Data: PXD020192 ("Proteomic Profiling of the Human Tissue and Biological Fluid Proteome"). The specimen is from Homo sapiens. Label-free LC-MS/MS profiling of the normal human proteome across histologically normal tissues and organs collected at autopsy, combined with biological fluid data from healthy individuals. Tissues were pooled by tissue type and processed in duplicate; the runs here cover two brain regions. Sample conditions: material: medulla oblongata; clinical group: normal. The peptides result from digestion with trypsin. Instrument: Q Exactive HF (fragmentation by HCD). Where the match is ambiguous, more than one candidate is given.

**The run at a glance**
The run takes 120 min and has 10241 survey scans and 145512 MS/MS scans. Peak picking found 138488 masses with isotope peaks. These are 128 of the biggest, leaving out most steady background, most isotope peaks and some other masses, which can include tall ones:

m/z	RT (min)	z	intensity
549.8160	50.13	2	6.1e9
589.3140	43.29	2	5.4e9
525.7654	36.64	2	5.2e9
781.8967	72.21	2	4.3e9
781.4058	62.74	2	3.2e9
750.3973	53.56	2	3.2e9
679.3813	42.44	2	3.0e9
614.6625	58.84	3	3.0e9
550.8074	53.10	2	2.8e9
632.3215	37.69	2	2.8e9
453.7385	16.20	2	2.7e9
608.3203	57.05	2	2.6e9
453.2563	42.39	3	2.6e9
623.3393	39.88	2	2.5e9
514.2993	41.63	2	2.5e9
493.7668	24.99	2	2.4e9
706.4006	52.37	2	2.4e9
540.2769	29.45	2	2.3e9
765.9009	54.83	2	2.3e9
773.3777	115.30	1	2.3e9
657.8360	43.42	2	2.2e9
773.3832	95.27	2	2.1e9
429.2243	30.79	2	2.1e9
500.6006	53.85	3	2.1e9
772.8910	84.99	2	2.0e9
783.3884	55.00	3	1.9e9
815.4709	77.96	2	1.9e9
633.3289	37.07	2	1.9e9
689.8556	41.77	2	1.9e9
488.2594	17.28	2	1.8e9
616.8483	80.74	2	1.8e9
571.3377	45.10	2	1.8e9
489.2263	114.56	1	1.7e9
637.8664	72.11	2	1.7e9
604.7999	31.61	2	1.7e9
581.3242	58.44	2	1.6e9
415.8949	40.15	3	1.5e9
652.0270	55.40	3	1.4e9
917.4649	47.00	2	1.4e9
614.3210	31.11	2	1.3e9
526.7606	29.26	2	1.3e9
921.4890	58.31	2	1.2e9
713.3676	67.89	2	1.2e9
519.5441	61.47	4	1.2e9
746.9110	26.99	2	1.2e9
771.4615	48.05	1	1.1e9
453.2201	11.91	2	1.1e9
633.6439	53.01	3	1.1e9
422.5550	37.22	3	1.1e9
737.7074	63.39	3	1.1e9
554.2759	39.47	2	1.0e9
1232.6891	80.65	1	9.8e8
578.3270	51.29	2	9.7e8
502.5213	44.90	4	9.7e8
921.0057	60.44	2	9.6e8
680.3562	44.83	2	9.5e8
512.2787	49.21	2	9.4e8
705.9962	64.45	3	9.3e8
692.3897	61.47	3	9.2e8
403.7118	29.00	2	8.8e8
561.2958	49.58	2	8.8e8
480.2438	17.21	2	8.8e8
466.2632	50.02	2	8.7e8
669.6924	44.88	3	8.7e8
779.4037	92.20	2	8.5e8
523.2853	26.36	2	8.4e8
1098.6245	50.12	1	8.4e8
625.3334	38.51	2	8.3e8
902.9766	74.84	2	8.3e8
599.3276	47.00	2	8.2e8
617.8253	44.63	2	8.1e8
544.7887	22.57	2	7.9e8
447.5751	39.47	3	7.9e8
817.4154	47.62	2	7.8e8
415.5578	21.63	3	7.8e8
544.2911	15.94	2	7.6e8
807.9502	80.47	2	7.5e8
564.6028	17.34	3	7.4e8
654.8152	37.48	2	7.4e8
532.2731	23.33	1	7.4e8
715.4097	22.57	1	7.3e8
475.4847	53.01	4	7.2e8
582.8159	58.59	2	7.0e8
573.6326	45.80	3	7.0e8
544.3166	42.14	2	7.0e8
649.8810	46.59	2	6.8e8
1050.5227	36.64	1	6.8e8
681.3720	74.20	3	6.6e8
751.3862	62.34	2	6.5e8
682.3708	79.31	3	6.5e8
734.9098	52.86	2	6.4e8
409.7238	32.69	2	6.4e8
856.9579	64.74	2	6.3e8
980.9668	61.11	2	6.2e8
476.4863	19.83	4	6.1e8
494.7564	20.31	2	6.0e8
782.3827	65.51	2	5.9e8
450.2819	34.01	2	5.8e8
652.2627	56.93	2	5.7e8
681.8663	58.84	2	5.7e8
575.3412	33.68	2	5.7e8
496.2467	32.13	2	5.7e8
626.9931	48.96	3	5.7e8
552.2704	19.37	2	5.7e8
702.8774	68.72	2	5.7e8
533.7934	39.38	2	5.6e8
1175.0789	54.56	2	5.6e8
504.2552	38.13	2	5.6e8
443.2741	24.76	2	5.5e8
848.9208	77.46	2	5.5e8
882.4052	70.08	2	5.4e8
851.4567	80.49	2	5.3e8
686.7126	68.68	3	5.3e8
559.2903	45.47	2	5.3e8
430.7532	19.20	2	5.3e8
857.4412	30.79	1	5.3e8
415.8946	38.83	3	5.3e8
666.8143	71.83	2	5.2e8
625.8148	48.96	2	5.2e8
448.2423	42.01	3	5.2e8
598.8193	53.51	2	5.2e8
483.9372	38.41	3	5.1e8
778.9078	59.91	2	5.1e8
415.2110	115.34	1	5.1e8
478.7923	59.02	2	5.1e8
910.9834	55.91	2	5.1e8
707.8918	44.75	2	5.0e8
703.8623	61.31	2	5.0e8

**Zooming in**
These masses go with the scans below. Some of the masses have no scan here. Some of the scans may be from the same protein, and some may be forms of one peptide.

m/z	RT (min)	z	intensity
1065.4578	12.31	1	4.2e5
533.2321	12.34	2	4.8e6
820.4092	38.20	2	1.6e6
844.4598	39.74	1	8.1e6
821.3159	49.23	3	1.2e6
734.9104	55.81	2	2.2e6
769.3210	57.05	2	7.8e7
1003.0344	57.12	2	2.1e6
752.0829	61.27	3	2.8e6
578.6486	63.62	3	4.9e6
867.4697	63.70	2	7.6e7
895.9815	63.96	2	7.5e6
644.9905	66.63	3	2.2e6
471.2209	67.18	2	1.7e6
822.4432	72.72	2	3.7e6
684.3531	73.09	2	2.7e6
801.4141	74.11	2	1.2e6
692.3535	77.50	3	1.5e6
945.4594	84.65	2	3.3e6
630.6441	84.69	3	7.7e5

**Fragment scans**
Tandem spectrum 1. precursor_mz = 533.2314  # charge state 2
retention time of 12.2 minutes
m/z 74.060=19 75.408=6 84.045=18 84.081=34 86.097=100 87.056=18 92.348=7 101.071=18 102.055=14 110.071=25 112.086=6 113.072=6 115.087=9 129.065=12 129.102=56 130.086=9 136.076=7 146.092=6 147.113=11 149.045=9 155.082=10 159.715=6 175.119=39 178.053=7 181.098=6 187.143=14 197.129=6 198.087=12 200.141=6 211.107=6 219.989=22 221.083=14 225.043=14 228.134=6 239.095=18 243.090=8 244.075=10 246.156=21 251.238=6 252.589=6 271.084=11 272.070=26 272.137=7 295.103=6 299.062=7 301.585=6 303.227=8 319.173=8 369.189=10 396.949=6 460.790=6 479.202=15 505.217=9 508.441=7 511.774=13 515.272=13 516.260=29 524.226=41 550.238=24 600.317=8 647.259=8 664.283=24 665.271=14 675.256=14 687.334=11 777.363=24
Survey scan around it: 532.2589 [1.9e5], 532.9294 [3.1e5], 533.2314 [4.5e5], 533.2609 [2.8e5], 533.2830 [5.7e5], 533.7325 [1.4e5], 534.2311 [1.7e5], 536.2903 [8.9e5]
ID: QC(+57.02)LNAC(+57.02)SGR 0.99
Identified fragments: Imm-Q-NH3 = 84.045, Imm-L/I = 86.097, Imm-N = 87.056, a1 = 101.071, Imm-R-NH3 = 112.086, y1 = 175.119, b2-H2O = 271.084, b2-NH3 = 272.070, y3 = 319.173, y4 = 479.202, prec-H2O++ = 524.226, y5 = 550.238, y6-NH3 = 647.259, y6 = 664.283, y7 = 777.363

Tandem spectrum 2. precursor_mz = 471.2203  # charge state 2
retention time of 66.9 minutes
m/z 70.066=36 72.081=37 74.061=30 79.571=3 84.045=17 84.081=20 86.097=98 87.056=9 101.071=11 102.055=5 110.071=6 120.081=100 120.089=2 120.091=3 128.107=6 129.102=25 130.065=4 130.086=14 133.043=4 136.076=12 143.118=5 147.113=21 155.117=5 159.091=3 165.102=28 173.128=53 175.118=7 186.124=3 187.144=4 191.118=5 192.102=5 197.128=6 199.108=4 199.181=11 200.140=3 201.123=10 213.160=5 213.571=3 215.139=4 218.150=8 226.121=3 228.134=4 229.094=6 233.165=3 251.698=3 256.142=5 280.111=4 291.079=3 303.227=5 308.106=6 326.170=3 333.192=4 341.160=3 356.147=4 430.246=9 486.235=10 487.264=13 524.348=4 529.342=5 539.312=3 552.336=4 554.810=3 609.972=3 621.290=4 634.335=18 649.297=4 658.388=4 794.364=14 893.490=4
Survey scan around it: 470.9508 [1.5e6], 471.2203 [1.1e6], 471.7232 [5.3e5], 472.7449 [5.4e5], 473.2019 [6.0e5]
ID: FC(+57.02)FGPWK 0.99
Identified fragments: Imm-P = 70.066, Imm-K-NH3 = 84.081, Imm-F = 120.081, y1-H2O = 129.102, y1-NH3 = 130.086, Imm-C(cam) = 133.043, y1 = 147.113, Imm-W = 159.091, a2 = 280.111, b2 = 308.106, y2 = 333.192, internal GPW = 341.160, y3 = 430.246, y4 = 487.264, y5 = 634.335, y6 = 794.364

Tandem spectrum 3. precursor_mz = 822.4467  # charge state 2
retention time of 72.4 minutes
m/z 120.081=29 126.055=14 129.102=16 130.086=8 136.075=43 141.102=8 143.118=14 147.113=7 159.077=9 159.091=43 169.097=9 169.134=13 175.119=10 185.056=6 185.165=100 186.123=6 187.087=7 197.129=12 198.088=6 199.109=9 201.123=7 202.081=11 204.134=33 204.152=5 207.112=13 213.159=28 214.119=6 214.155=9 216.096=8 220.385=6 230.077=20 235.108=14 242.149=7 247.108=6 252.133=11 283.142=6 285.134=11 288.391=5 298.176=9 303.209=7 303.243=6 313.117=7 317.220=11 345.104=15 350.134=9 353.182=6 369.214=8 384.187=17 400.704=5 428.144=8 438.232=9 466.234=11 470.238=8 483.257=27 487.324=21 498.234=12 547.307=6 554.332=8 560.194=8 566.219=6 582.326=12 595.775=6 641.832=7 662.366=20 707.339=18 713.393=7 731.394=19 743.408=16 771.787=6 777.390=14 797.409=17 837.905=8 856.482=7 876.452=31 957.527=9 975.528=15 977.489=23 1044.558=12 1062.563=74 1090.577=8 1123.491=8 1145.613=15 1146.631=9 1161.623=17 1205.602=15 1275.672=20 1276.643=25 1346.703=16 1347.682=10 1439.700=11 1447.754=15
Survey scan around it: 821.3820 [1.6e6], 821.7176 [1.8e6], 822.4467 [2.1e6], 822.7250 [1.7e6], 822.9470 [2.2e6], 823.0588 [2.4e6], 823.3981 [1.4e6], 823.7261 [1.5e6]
ID: VPTANVSVVDLTC(+57.02)RL 0.99
Identified fragments: a2 = 169.134, b2 = 197.129, b3 = 298.176, b4 = 369.214, internal PTAN = 384.187, b5-NH3 = 466.234, b5 = 483.257, a6 = 554.332, b6 = 582.326, y5 = 662.366, y6 = 777.390, y7 = 876.452, y8-H2O = 957.527, y8 = 975.528, y9-H2O = 1044.558, y9 = 1062.563, y10 = 1161.623, y11 = 1275.672, y12 = 1346.703, y13 = 1447.754

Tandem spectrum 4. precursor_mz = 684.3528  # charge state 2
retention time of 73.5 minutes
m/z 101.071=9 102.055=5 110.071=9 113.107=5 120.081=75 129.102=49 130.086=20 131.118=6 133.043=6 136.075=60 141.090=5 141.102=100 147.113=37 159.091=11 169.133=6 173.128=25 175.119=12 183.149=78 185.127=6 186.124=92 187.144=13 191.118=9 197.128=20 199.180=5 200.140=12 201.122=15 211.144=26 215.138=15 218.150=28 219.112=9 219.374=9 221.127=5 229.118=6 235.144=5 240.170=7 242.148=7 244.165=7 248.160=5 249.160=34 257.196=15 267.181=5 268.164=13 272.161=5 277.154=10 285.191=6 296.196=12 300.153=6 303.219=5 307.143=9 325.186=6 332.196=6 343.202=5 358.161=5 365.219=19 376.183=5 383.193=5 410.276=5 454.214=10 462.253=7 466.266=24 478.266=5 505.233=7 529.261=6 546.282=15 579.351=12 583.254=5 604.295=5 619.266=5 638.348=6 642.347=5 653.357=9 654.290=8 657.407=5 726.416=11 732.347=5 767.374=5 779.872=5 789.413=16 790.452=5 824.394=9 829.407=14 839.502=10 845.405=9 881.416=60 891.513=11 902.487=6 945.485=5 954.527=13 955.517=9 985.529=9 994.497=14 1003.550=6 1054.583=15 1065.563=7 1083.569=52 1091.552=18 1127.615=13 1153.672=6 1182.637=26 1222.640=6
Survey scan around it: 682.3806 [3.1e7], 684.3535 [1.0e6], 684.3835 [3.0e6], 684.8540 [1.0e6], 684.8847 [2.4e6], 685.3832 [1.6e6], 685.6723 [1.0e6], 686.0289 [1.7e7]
ID: YLPIGGLAEFC(+57.02)K 0.99
Identified fragments: Imm-E = 102.055, Imm-F = 120.081, y1-H2O = 129.102, y1-NH3 = 130.086, Imm-C(cam) = 133.043, Imm-Y = 136.075, y1 = 147.113, internal GLA = 242.148, a2 = 249.160, internal PIG = 268.164, b2 = 277.154, y2 = 307.143, internal PIGG = 325.186, y3 = 454.214, y10++ = 546.282, y4 = 583.254, y5 = 654.290, y6 = 767.374, y7 = 824.394, y8 = 881.416, y9 = 994.497, y10 = 1091.552

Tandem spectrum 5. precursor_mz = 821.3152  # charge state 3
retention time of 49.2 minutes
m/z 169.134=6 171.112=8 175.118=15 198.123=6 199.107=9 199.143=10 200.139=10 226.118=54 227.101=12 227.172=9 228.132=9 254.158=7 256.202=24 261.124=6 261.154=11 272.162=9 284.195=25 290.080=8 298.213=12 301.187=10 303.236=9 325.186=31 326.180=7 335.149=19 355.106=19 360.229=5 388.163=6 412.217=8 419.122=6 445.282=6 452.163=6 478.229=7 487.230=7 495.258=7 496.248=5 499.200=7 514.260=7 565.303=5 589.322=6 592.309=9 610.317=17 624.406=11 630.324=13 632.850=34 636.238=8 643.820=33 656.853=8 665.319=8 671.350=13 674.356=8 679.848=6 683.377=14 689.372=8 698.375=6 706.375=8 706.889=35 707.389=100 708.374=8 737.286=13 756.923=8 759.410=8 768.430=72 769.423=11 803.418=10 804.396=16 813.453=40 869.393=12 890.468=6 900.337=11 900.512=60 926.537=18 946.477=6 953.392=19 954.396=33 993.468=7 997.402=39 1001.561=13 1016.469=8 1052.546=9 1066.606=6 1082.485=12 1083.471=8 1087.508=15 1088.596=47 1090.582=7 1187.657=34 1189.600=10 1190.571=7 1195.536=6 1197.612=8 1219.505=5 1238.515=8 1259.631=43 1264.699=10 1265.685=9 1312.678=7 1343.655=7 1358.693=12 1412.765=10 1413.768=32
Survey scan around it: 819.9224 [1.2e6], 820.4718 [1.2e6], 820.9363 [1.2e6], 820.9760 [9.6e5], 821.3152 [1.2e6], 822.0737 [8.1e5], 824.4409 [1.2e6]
ID: (+57.02)-GLC(+57.02)VDGEC(+57.02)VC(+57.02)EEPYTGEDC(+57.02)R 0.40
Identified fragments: y1 = 175.118, a2 = 200.139, b2 = 228.132, y2 = 335.149, b3 = 388.163, b4 = 487.230, y8++ = 499.200, y5 = 636.238, y6 = 737.286, y7 = 900.337, y8 = 997.402

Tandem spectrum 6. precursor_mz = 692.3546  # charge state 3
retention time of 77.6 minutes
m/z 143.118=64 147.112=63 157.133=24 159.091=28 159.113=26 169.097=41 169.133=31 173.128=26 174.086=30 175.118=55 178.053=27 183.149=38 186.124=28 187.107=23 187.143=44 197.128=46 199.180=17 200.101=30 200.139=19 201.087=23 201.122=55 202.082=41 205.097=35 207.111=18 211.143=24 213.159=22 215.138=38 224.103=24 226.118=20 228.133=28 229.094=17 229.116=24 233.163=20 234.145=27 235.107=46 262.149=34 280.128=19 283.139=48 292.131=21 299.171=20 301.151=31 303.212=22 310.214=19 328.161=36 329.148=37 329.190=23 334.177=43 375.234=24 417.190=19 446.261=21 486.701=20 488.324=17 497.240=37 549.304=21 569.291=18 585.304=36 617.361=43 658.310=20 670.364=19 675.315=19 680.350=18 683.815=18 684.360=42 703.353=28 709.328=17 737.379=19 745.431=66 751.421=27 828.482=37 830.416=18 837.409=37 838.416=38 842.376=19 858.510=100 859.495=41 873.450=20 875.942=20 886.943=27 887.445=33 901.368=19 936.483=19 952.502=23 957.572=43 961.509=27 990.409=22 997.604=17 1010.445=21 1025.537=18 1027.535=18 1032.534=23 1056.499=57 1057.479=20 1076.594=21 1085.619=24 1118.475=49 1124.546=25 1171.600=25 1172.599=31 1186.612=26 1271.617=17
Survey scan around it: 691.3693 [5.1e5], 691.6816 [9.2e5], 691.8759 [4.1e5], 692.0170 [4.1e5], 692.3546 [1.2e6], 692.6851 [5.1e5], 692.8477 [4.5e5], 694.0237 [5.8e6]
ID: (+57.02)-KAC(+57.02)PC(+57.02)ASSAQVLQELLSR 0.50; K(+57.02)AC(+57.02)PC(+57.02)ASSAQVLQELLSR 0.25
These differ only in where the modification sits.
Identified fragments under the best match: y1 = 175.118, b1 = 186.124, y2 = 262.149, y3 = 375.234, b3 = 417.190, b9-H2O++ = 486.701, y4 = 488.324, y5 = 617.361, y6 = 745.431, y7 = 858.510, b8-H2O = 901.368, y8 = 957.572, b9 = 990.409, y9 = 1085.619, b10 = 1118.475

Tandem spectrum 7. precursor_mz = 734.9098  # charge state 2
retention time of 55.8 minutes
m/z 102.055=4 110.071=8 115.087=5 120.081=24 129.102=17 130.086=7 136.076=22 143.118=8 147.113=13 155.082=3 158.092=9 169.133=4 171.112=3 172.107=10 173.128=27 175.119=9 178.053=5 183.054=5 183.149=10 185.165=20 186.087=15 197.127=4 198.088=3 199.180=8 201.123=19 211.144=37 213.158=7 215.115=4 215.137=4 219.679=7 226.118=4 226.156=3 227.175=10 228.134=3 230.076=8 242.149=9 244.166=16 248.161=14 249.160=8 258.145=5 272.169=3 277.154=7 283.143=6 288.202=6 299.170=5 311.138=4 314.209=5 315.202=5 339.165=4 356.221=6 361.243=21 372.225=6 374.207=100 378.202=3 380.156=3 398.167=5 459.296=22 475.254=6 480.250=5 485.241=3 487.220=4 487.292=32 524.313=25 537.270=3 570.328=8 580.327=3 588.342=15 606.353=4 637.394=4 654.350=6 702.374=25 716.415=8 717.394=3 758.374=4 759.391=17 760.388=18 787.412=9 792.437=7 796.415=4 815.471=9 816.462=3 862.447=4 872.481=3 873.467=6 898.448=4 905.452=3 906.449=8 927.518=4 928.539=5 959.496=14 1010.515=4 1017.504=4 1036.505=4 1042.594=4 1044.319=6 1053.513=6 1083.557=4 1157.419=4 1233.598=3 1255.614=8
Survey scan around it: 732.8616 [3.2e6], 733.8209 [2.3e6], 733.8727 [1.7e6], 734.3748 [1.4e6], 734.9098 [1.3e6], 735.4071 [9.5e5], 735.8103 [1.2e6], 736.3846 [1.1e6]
ID: (+57.02)-GALQNIIPASTGAAK 0.40
Identified fragments: y1-H2O = 129.102, y1-NH3 = 130.086, y1 = 147.113, a2 = 158.092, b2 = 186.087, y2-NH3 = 201.123, b3 = 299.170, b6 = 654.350, y8 = 702.374, y9 = 815.471, y10 = 928.539, y11 = 1042.594

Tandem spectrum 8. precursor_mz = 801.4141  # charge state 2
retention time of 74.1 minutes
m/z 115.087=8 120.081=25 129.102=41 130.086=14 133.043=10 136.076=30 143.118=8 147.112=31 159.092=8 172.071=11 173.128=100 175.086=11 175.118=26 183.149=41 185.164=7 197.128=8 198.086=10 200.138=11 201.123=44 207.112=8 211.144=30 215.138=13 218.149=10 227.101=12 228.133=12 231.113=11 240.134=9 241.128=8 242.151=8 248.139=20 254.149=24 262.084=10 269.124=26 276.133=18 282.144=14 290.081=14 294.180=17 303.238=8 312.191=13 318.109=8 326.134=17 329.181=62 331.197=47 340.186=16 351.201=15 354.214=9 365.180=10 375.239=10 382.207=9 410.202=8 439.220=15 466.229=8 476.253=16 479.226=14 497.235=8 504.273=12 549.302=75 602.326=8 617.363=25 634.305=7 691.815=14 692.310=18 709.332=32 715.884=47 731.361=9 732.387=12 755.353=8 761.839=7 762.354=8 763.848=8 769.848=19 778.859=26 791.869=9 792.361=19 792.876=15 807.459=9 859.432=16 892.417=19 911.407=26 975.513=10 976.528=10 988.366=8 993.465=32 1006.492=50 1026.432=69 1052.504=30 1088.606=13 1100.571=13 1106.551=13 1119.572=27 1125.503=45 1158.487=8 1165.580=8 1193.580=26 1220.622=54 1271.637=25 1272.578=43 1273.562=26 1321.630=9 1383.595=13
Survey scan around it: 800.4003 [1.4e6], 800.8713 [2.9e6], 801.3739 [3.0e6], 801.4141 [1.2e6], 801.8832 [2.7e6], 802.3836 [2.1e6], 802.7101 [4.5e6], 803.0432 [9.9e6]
ID: GNPITIFQERDPSK 0.99
Identified fragments: Imm-F = 120.081, y1-H2O = 129.102, y1-NH3 = 130.086, y1 = 147.112, b2 = 172.071, a3 = 241.128, b3 = 269.124, internal PIT-H2O = 294.180, internal PIT = 312.191, y3 = 331.197, a4 = 354.214, b4-NH3 = 365.180, b4 = 382.207, b5-NH3 = 466.229, y5 = 602.326, y12++ = 715.884, y6 = 731.361, y7 = 859.432, y8 = 1006.492, y9 = 1119.572, y10 = 1220.622, b11 = 1271.637

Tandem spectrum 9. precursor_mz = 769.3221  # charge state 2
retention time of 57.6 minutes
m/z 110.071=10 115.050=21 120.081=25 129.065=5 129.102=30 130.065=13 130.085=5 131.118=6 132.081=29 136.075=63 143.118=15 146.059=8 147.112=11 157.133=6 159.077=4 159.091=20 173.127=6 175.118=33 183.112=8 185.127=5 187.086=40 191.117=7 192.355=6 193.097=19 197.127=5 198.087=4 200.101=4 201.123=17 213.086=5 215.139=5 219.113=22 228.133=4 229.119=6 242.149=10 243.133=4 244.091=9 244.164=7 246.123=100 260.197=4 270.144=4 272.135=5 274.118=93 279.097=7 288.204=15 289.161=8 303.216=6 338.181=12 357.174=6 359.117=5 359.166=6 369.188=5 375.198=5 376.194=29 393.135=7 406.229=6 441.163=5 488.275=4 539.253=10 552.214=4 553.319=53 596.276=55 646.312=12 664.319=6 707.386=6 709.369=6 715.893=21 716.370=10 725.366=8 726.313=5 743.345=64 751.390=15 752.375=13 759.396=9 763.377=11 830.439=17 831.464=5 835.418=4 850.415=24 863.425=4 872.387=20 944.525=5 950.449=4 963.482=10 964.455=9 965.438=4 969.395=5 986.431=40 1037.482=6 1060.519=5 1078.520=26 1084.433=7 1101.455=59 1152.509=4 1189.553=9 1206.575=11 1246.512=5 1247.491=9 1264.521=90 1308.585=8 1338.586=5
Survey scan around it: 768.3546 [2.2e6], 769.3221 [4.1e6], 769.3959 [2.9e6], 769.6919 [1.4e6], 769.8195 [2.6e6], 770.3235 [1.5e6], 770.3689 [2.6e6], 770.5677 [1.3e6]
ID: SWYDNEFGYSNR 0.99
Identified fragments: Imm-F = 120.081, Imm-Y = 136.075, Imm-W = 159.091, y1 = 175.118, internal NE = 244.091, a2 = 246.123, y2-NH3 = 272.135, b2 = 274.118, internal YD = 279.097, y2 = 289.161, internal DNE = 359.117, y3-NH3 = 359.166, y3 = 376.194, y4 = 539.253, y5 = 596.276, y6-NH3 = 726.313, y6 = 743.345, y7 = 872.387, y8-NH3 = 969.395, y8 = 986.431, y9-NH3 = 1084.433, y9 = 1101.455, y10-H2O = 1246.512, y10-NH3 = 1247.491, y10 = 1264.521

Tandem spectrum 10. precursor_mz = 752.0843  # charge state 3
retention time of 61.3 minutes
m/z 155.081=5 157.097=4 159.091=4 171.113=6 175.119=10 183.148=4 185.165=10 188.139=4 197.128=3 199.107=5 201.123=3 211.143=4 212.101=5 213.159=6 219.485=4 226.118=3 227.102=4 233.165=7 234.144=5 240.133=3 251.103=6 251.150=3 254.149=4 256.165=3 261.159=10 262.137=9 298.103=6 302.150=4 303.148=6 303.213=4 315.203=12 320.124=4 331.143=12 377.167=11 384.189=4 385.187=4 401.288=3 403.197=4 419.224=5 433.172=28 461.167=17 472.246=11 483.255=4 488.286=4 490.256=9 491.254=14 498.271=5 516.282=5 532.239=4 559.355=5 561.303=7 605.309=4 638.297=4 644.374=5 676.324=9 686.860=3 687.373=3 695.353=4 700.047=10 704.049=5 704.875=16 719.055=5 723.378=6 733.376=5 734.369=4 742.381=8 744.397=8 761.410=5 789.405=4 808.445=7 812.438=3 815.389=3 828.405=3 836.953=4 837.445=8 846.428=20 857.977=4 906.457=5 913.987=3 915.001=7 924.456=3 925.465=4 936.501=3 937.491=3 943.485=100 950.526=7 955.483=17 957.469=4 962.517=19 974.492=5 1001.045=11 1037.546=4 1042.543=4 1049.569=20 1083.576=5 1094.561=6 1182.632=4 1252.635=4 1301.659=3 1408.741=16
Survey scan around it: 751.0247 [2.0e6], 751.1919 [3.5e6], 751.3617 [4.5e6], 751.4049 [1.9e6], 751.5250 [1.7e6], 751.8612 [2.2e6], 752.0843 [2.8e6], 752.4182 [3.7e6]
ID: (+57.02)-VPTANVSVVDLTC(+57.02)RLEKPAK 0.40
Identified fragments: b1 = 157.097, y2-NH3 = 201.123, b2 = 254.149, y3 = 315.203, y19+++ = 700.047, y14++ = 808.445, y15++ = 857.977, b16++ = 906.457, y16++ = 915.001, y17++ = 950.526, y18++ = 1001.045, y19++ = 1049.569

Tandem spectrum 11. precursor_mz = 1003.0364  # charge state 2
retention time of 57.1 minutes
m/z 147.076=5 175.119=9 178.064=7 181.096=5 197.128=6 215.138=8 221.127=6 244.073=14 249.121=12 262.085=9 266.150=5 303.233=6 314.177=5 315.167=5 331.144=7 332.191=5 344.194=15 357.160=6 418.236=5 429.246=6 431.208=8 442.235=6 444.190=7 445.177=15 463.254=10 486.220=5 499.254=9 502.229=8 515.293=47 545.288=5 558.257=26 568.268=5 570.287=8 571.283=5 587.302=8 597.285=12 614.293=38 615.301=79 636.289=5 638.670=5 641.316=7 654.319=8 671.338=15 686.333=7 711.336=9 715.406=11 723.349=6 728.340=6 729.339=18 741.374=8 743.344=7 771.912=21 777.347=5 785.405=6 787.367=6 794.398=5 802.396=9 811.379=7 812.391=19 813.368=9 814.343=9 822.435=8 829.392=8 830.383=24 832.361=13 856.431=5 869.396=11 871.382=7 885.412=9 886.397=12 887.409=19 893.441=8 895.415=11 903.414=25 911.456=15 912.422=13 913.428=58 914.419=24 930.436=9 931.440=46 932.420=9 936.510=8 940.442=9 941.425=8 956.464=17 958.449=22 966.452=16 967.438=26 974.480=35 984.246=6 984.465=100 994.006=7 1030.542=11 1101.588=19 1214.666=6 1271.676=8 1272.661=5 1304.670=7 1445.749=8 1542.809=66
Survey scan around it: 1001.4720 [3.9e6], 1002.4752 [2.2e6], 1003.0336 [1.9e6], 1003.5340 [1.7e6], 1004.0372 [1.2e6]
ID: ITFTPSSGIASEVTVPKDR 0.99
Identified fragments: y1 = 175.119, b2-H2O = 197.128, b2 = 215.138, b3-H2O = 344.194, y3 = 418.236, b4 = 463.254, y4 = 515.293, y6 = 715.406, y15++ = 771.912, y16++ = 822.435, y9 = 1030.542, y10 = 1101.588, y11 = 1214.666, y12 = 1271.676, b13-H2O = 1272.661, y14 = 1445.749, y15 = 1542.809

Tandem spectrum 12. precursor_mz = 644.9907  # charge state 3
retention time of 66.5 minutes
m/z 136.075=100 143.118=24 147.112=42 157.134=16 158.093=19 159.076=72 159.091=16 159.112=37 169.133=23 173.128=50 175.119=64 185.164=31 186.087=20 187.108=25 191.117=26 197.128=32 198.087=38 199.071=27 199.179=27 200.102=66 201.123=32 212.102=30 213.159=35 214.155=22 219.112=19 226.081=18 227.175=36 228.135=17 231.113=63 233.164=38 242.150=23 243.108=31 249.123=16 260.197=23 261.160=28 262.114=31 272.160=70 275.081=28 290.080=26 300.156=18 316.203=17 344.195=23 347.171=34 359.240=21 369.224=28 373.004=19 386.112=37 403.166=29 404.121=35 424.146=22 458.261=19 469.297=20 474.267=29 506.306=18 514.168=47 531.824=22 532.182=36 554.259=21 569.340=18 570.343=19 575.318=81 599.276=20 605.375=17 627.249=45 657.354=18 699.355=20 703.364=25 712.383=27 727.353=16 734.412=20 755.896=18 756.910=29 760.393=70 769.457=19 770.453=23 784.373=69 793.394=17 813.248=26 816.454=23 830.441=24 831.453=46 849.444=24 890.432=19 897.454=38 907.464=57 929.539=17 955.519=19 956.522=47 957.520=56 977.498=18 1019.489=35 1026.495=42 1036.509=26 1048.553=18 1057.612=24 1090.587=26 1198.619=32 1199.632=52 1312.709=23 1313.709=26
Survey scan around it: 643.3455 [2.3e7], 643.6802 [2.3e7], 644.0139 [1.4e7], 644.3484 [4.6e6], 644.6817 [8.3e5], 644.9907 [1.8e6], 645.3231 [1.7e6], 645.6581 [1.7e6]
ID: IQHGSGFGIEFNATDALR 0.99
Identified fragments: y1-NH3 = 158.093, y1 = 175.119, a2 = 214.155, b2 = 242.150, internal GIE = 300.156, y3 = 359.240, y4 = 474.267, y5 = 575.318, a7 = 699.355, b7 = 727.353, y7 = 760.393, b8 = 784.373, y8-NH3 = 890.432, b9 = 897.454, y8 = 907.464, y9-NH3 = 1019.489, b10 = 1026.495, y9 = 1036.509

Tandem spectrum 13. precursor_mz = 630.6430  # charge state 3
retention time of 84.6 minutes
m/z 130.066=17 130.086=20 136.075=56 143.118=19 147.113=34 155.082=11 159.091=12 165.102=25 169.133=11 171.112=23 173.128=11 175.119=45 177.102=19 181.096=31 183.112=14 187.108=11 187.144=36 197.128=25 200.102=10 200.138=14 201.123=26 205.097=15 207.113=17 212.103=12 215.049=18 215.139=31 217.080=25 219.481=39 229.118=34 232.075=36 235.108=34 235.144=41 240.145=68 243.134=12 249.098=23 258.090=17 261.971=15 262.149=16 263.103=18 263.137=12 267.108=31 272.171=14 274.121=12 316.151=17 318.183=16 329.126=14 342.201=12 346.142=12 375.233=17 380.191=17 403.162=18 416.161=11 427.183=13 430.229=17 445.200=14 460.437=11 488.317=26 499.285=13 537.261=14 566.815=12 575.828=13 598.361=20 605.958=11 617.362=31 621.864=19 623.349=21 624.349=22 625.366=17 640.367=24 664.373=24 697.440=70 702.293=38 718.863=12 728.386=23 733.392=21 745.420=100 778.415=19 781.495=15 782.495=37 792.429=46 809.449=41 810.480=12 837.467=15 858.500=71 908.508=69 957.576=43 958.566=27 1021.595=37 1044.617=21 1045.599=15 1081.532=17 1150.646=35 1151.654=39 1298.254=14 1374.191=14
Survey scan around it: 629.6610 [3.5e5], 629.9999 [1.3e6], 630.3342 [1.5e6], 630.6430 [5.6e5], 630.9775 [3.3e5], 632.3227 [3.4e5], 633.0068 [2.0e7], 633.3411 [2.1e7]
ID: AC(+57.02)PC(+57.02)ASSAQVLQELLSR 0.99
Identified fragments: y1 = 175.119, b2 = 232.075, y2 = 262.149, b3 = 329.126, y3 = 375.233, y4 = 488.317, y5 = 617.362, y6-NH3 = 728.386, y6 = 745.420, y7 = 858.500, y8 = 957.576

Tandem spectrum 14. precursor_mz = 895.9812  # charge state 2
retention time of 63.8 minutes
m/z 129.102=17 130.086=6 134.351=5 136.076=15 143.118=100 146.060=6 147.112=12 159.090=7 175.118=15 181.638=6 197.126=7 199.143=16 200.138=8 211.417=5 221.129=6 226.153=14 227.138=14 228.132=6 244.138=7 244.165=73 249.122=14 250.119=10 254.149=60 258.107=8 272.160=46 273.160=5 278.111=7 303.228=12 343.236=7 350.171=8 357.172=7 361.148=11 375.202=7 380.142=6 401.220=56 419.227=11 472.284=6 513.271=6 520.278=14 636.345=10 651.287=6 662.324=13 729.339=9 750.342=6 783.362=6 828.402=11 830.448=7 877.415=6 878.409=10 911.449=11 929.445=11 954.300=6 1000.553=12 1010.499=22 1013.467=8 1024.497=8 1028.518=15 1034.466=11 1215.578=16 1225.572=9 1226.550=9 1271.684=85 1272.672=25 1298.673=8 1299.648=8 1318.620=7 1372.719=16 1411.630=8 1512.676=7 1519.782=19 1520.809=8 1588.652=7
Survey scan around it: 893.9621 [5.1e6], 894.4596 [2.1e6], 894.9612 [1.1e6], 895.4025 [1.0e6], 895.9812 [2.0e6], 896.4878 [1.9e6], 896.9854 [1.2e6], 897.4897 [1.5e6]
ID: (+57.02)-ITFTPSSGIASEVTVPK 0.70
Identified fragments: y1-H2O = 129.102, y1-NH3 = 130.086, a1 = 143.118, y1 = 147.112, internal VP = 197.126, internal TF-CO = 221.129, y2-H2O = 226.153, y2-NH3 = 227.138, y2 = 244.165, internal TF = 249.122, b2-H2O = 254.149, b2 = 272.160, y3 = 343.236, internal TFT = 350.171, b3-H2O = 401.220, b3 = 419.227, y9++ = 472.284, b4 = 520.278, y13++ = 636.345, y8 = 830.448, y10 = 1000.553, y13 = 1271.684, y14 = 1372.719, y15 = 1519.782

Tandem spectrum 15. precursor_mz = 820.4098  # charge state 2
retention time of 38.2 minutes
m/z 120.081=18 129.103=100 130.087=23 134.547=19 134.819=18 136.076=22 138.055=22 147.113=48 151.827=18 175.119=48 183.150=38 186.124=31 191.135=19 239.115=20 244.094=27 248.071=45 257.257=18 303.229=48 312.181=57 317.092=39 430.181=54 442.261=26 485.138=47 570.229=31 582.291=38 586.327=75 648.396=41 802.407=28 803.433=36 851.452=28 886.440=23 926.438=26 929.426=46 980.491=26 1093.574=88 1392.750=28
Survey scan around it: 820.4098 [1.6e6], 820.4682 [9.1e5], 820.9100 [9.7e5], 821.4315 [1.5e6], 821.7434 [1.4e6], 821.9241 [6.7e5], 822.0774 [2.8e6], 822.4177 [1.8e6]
ID: SC(+57.02)SLVLEHQPDNIK 0.99
Identified fragments: y1-H2O = 129.103, y1-NH3 = 130.087, y1 = 147.113, b2 = 248.071, b3-H2O = 317.092, b4-H2O = 430.181, y5 = 586.327, y7 = 851.452, b8 = 926.438, y8 = 980.491, y9 = 1093.574, y12 = 1392.750

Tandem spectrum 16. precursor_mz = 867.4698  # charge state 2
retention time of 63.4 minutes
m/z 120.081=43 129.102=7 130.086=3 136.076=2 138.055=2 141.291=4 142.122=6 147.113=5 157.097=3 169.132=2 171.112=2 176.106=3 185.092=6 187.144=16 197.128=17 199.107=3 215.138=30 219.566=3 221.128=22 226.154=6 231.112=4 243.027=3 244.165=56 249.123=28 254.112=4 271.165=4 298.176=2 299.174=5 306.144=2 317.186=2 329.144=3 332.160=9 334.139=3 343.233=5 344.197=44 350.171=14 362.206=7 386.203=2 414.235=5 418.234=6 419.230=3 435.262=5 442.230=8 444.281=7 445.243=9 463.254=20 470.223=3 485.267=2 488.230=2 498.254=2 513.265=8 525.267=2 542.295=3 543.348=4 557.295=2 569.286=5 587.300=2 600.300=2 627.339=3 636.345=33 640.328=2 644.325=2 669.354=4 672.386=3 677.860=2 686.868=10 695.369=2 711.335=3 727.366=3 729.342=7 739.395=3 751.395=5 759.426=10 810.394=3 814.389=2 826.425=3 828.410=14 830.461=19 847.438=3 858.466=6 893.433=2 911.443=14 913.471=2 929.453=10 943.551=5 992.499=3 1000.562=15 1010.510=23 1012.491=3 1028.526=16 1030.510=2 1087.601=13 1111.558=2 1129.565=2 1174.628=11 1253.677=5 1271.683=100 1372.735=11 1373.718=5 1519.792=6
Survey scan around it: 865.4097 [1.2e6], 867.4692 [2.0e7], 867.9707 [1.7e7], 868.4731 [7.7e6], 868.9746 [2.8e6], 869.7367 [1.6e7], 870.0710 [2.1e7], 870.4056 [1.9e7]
Relative to scan 11, this peptide measures about 271.13 Da lighter. The peaks in common include scan 11's b2 and b4. Shifted by that mass: scan 11's y4 to 244.165 (y2 here), y6 to 444.281 (y4 here), y9 to 759.426 (y7 here), y10 to 830.461 (y8 here), y11 to 943.551 (y9 here).
ID: ITFTPSSGIASEVTVPK 0.99
Identified fragments: Imm-F = 120.081, y1-H2O = 129.102, y1-NH3 = 130.086, y1 = 147.113, internal PS-CO = 157.097, internal GI = 171.112, internal PS = 185.092, a2 = 187.144, b2-H2O = 197.128, internal TP = 199.107, b2 = 215.138, internal TF-CO = 221.128, y2-H2O = 226.154, internal TF-H2O = 231.112, y2 = 244.165, internal TF = 249.123, internal TVP = 298.176, internal PSSG = 329.144, internal TFT-H2O = 332.160, y3 = 343.233, b3-H2O = 344.197, internal TFT = 350.171, b3 = 362.206, a4 = 435.262, internal PSSGI = 442.230, y4 = 444.281, b4-H2O = 445.243, b4 = 463.254, internal PSSGIA = 513.265, b5-H2O = 542.295, y5 = 543.348, y13-H2O++ = 627.339, y13++ = 636.345, y6 = 672.386, y14-H2O++ = 677.860, y14++ = 686.868, y15-H2O++ = 751.395, y7 = 759.426, y8 = 830.461, prec-H2O++ = 858.466, y9 = 943.551, y10 = 1000.562, y11 = 1087.601, y12 = 1174.628, y13-H2O = 1253.677, y13 = 1271.683, y14 = 1372.735, y15 = 1519.792

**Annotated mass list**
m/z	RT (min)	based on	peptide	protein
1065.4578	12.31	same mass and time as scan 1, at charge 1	QC(+57.02)LNAC(+57.02)SGR	TNR
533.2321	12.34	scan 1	QC(+57.02)LNAC(+57.02)SGR	TNR
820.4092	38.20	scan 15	SC(+57.02)SLVLEHQPDNIK	FKBP8
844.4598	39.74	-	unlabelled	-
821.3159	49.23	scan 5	(+57.02)-GLC(+57.02)VDGEC(+57.02)VC(+57.02)EEPYTGEDC(+57.02)R (only a guess)	TNR, if the peptide is right
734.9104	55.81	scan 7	(+57.02)-GALQNIIPASTGAAK (only a guess)	GAPDH, if the peptide is right
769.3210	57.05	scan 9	SWYDNEFGYSNR	GAPDH
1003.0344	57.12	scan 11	ITFTPSSGIASEVTVPKDR	TNR
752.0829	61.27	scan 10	(+57.02)-VPTANVSVVDLTC(+57.02)RLEKPAK (only a guess)	GAPDH, if the peptide is right
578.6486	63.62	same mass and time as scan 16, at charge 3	ITFTPSSGIASEVTVPK	TNR
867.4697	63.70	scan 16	ITFTPSSGIASEVTVPK	TNR
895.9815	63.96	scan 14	(+57.02)-ITFTPSSGIASEVTVPK (uncertain)	TNR, if the peptide is right
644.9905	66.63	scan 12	IQHGSGFGIEFNATDALR	TIPRL
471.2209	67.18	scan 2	FC(+57.02)FGPWK	TIPRL
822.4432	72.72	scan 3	VPTANVSVVDLTC(+57.02)RL	GAPDH
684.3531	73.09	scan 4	YLPIGGLAEFC(+57.02)K	GOT2
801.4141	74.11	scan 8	GNPITIFQERDPSK	GAPDH
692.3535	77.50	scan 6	(+57.02)-KAC(+57.02)PC(+57.02)ASSAQVLQELLSR (uncertain)	TNR, if the peptide is right
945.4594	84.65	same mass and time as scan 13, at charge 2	AC(+57.02)PC(+57.02)ASSAQVLQELLSR	TNR
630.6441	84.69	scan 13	AC(+57.02)PC(+57.02)ASSAQVLQELLSR	TNR

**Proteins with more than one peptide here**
- Scans 1, 11, 13 and 16: 4 peptides of Tenascin-R (TNR, Q92752). These scans cover residues 124-140, 296-304 and 718-736 of its 1358 residues. Scans 5, 6 and 14 may belong here too.
- Scans 2 and 12: 2 peptides of TIP41-like protein (TIPRL, O75663). These scans cover residues 13-19 and 57-74 of its 272 residues.
- Scans 3, 8 and 9: 3 peptides of Glyceraldehyde-3-phosphate dehydrogenase (GAPDH, P04406). These scans cover residues 71-84, 235-249 and 312-323 of its 335 residues. Scans 7 and 10 may belong here too.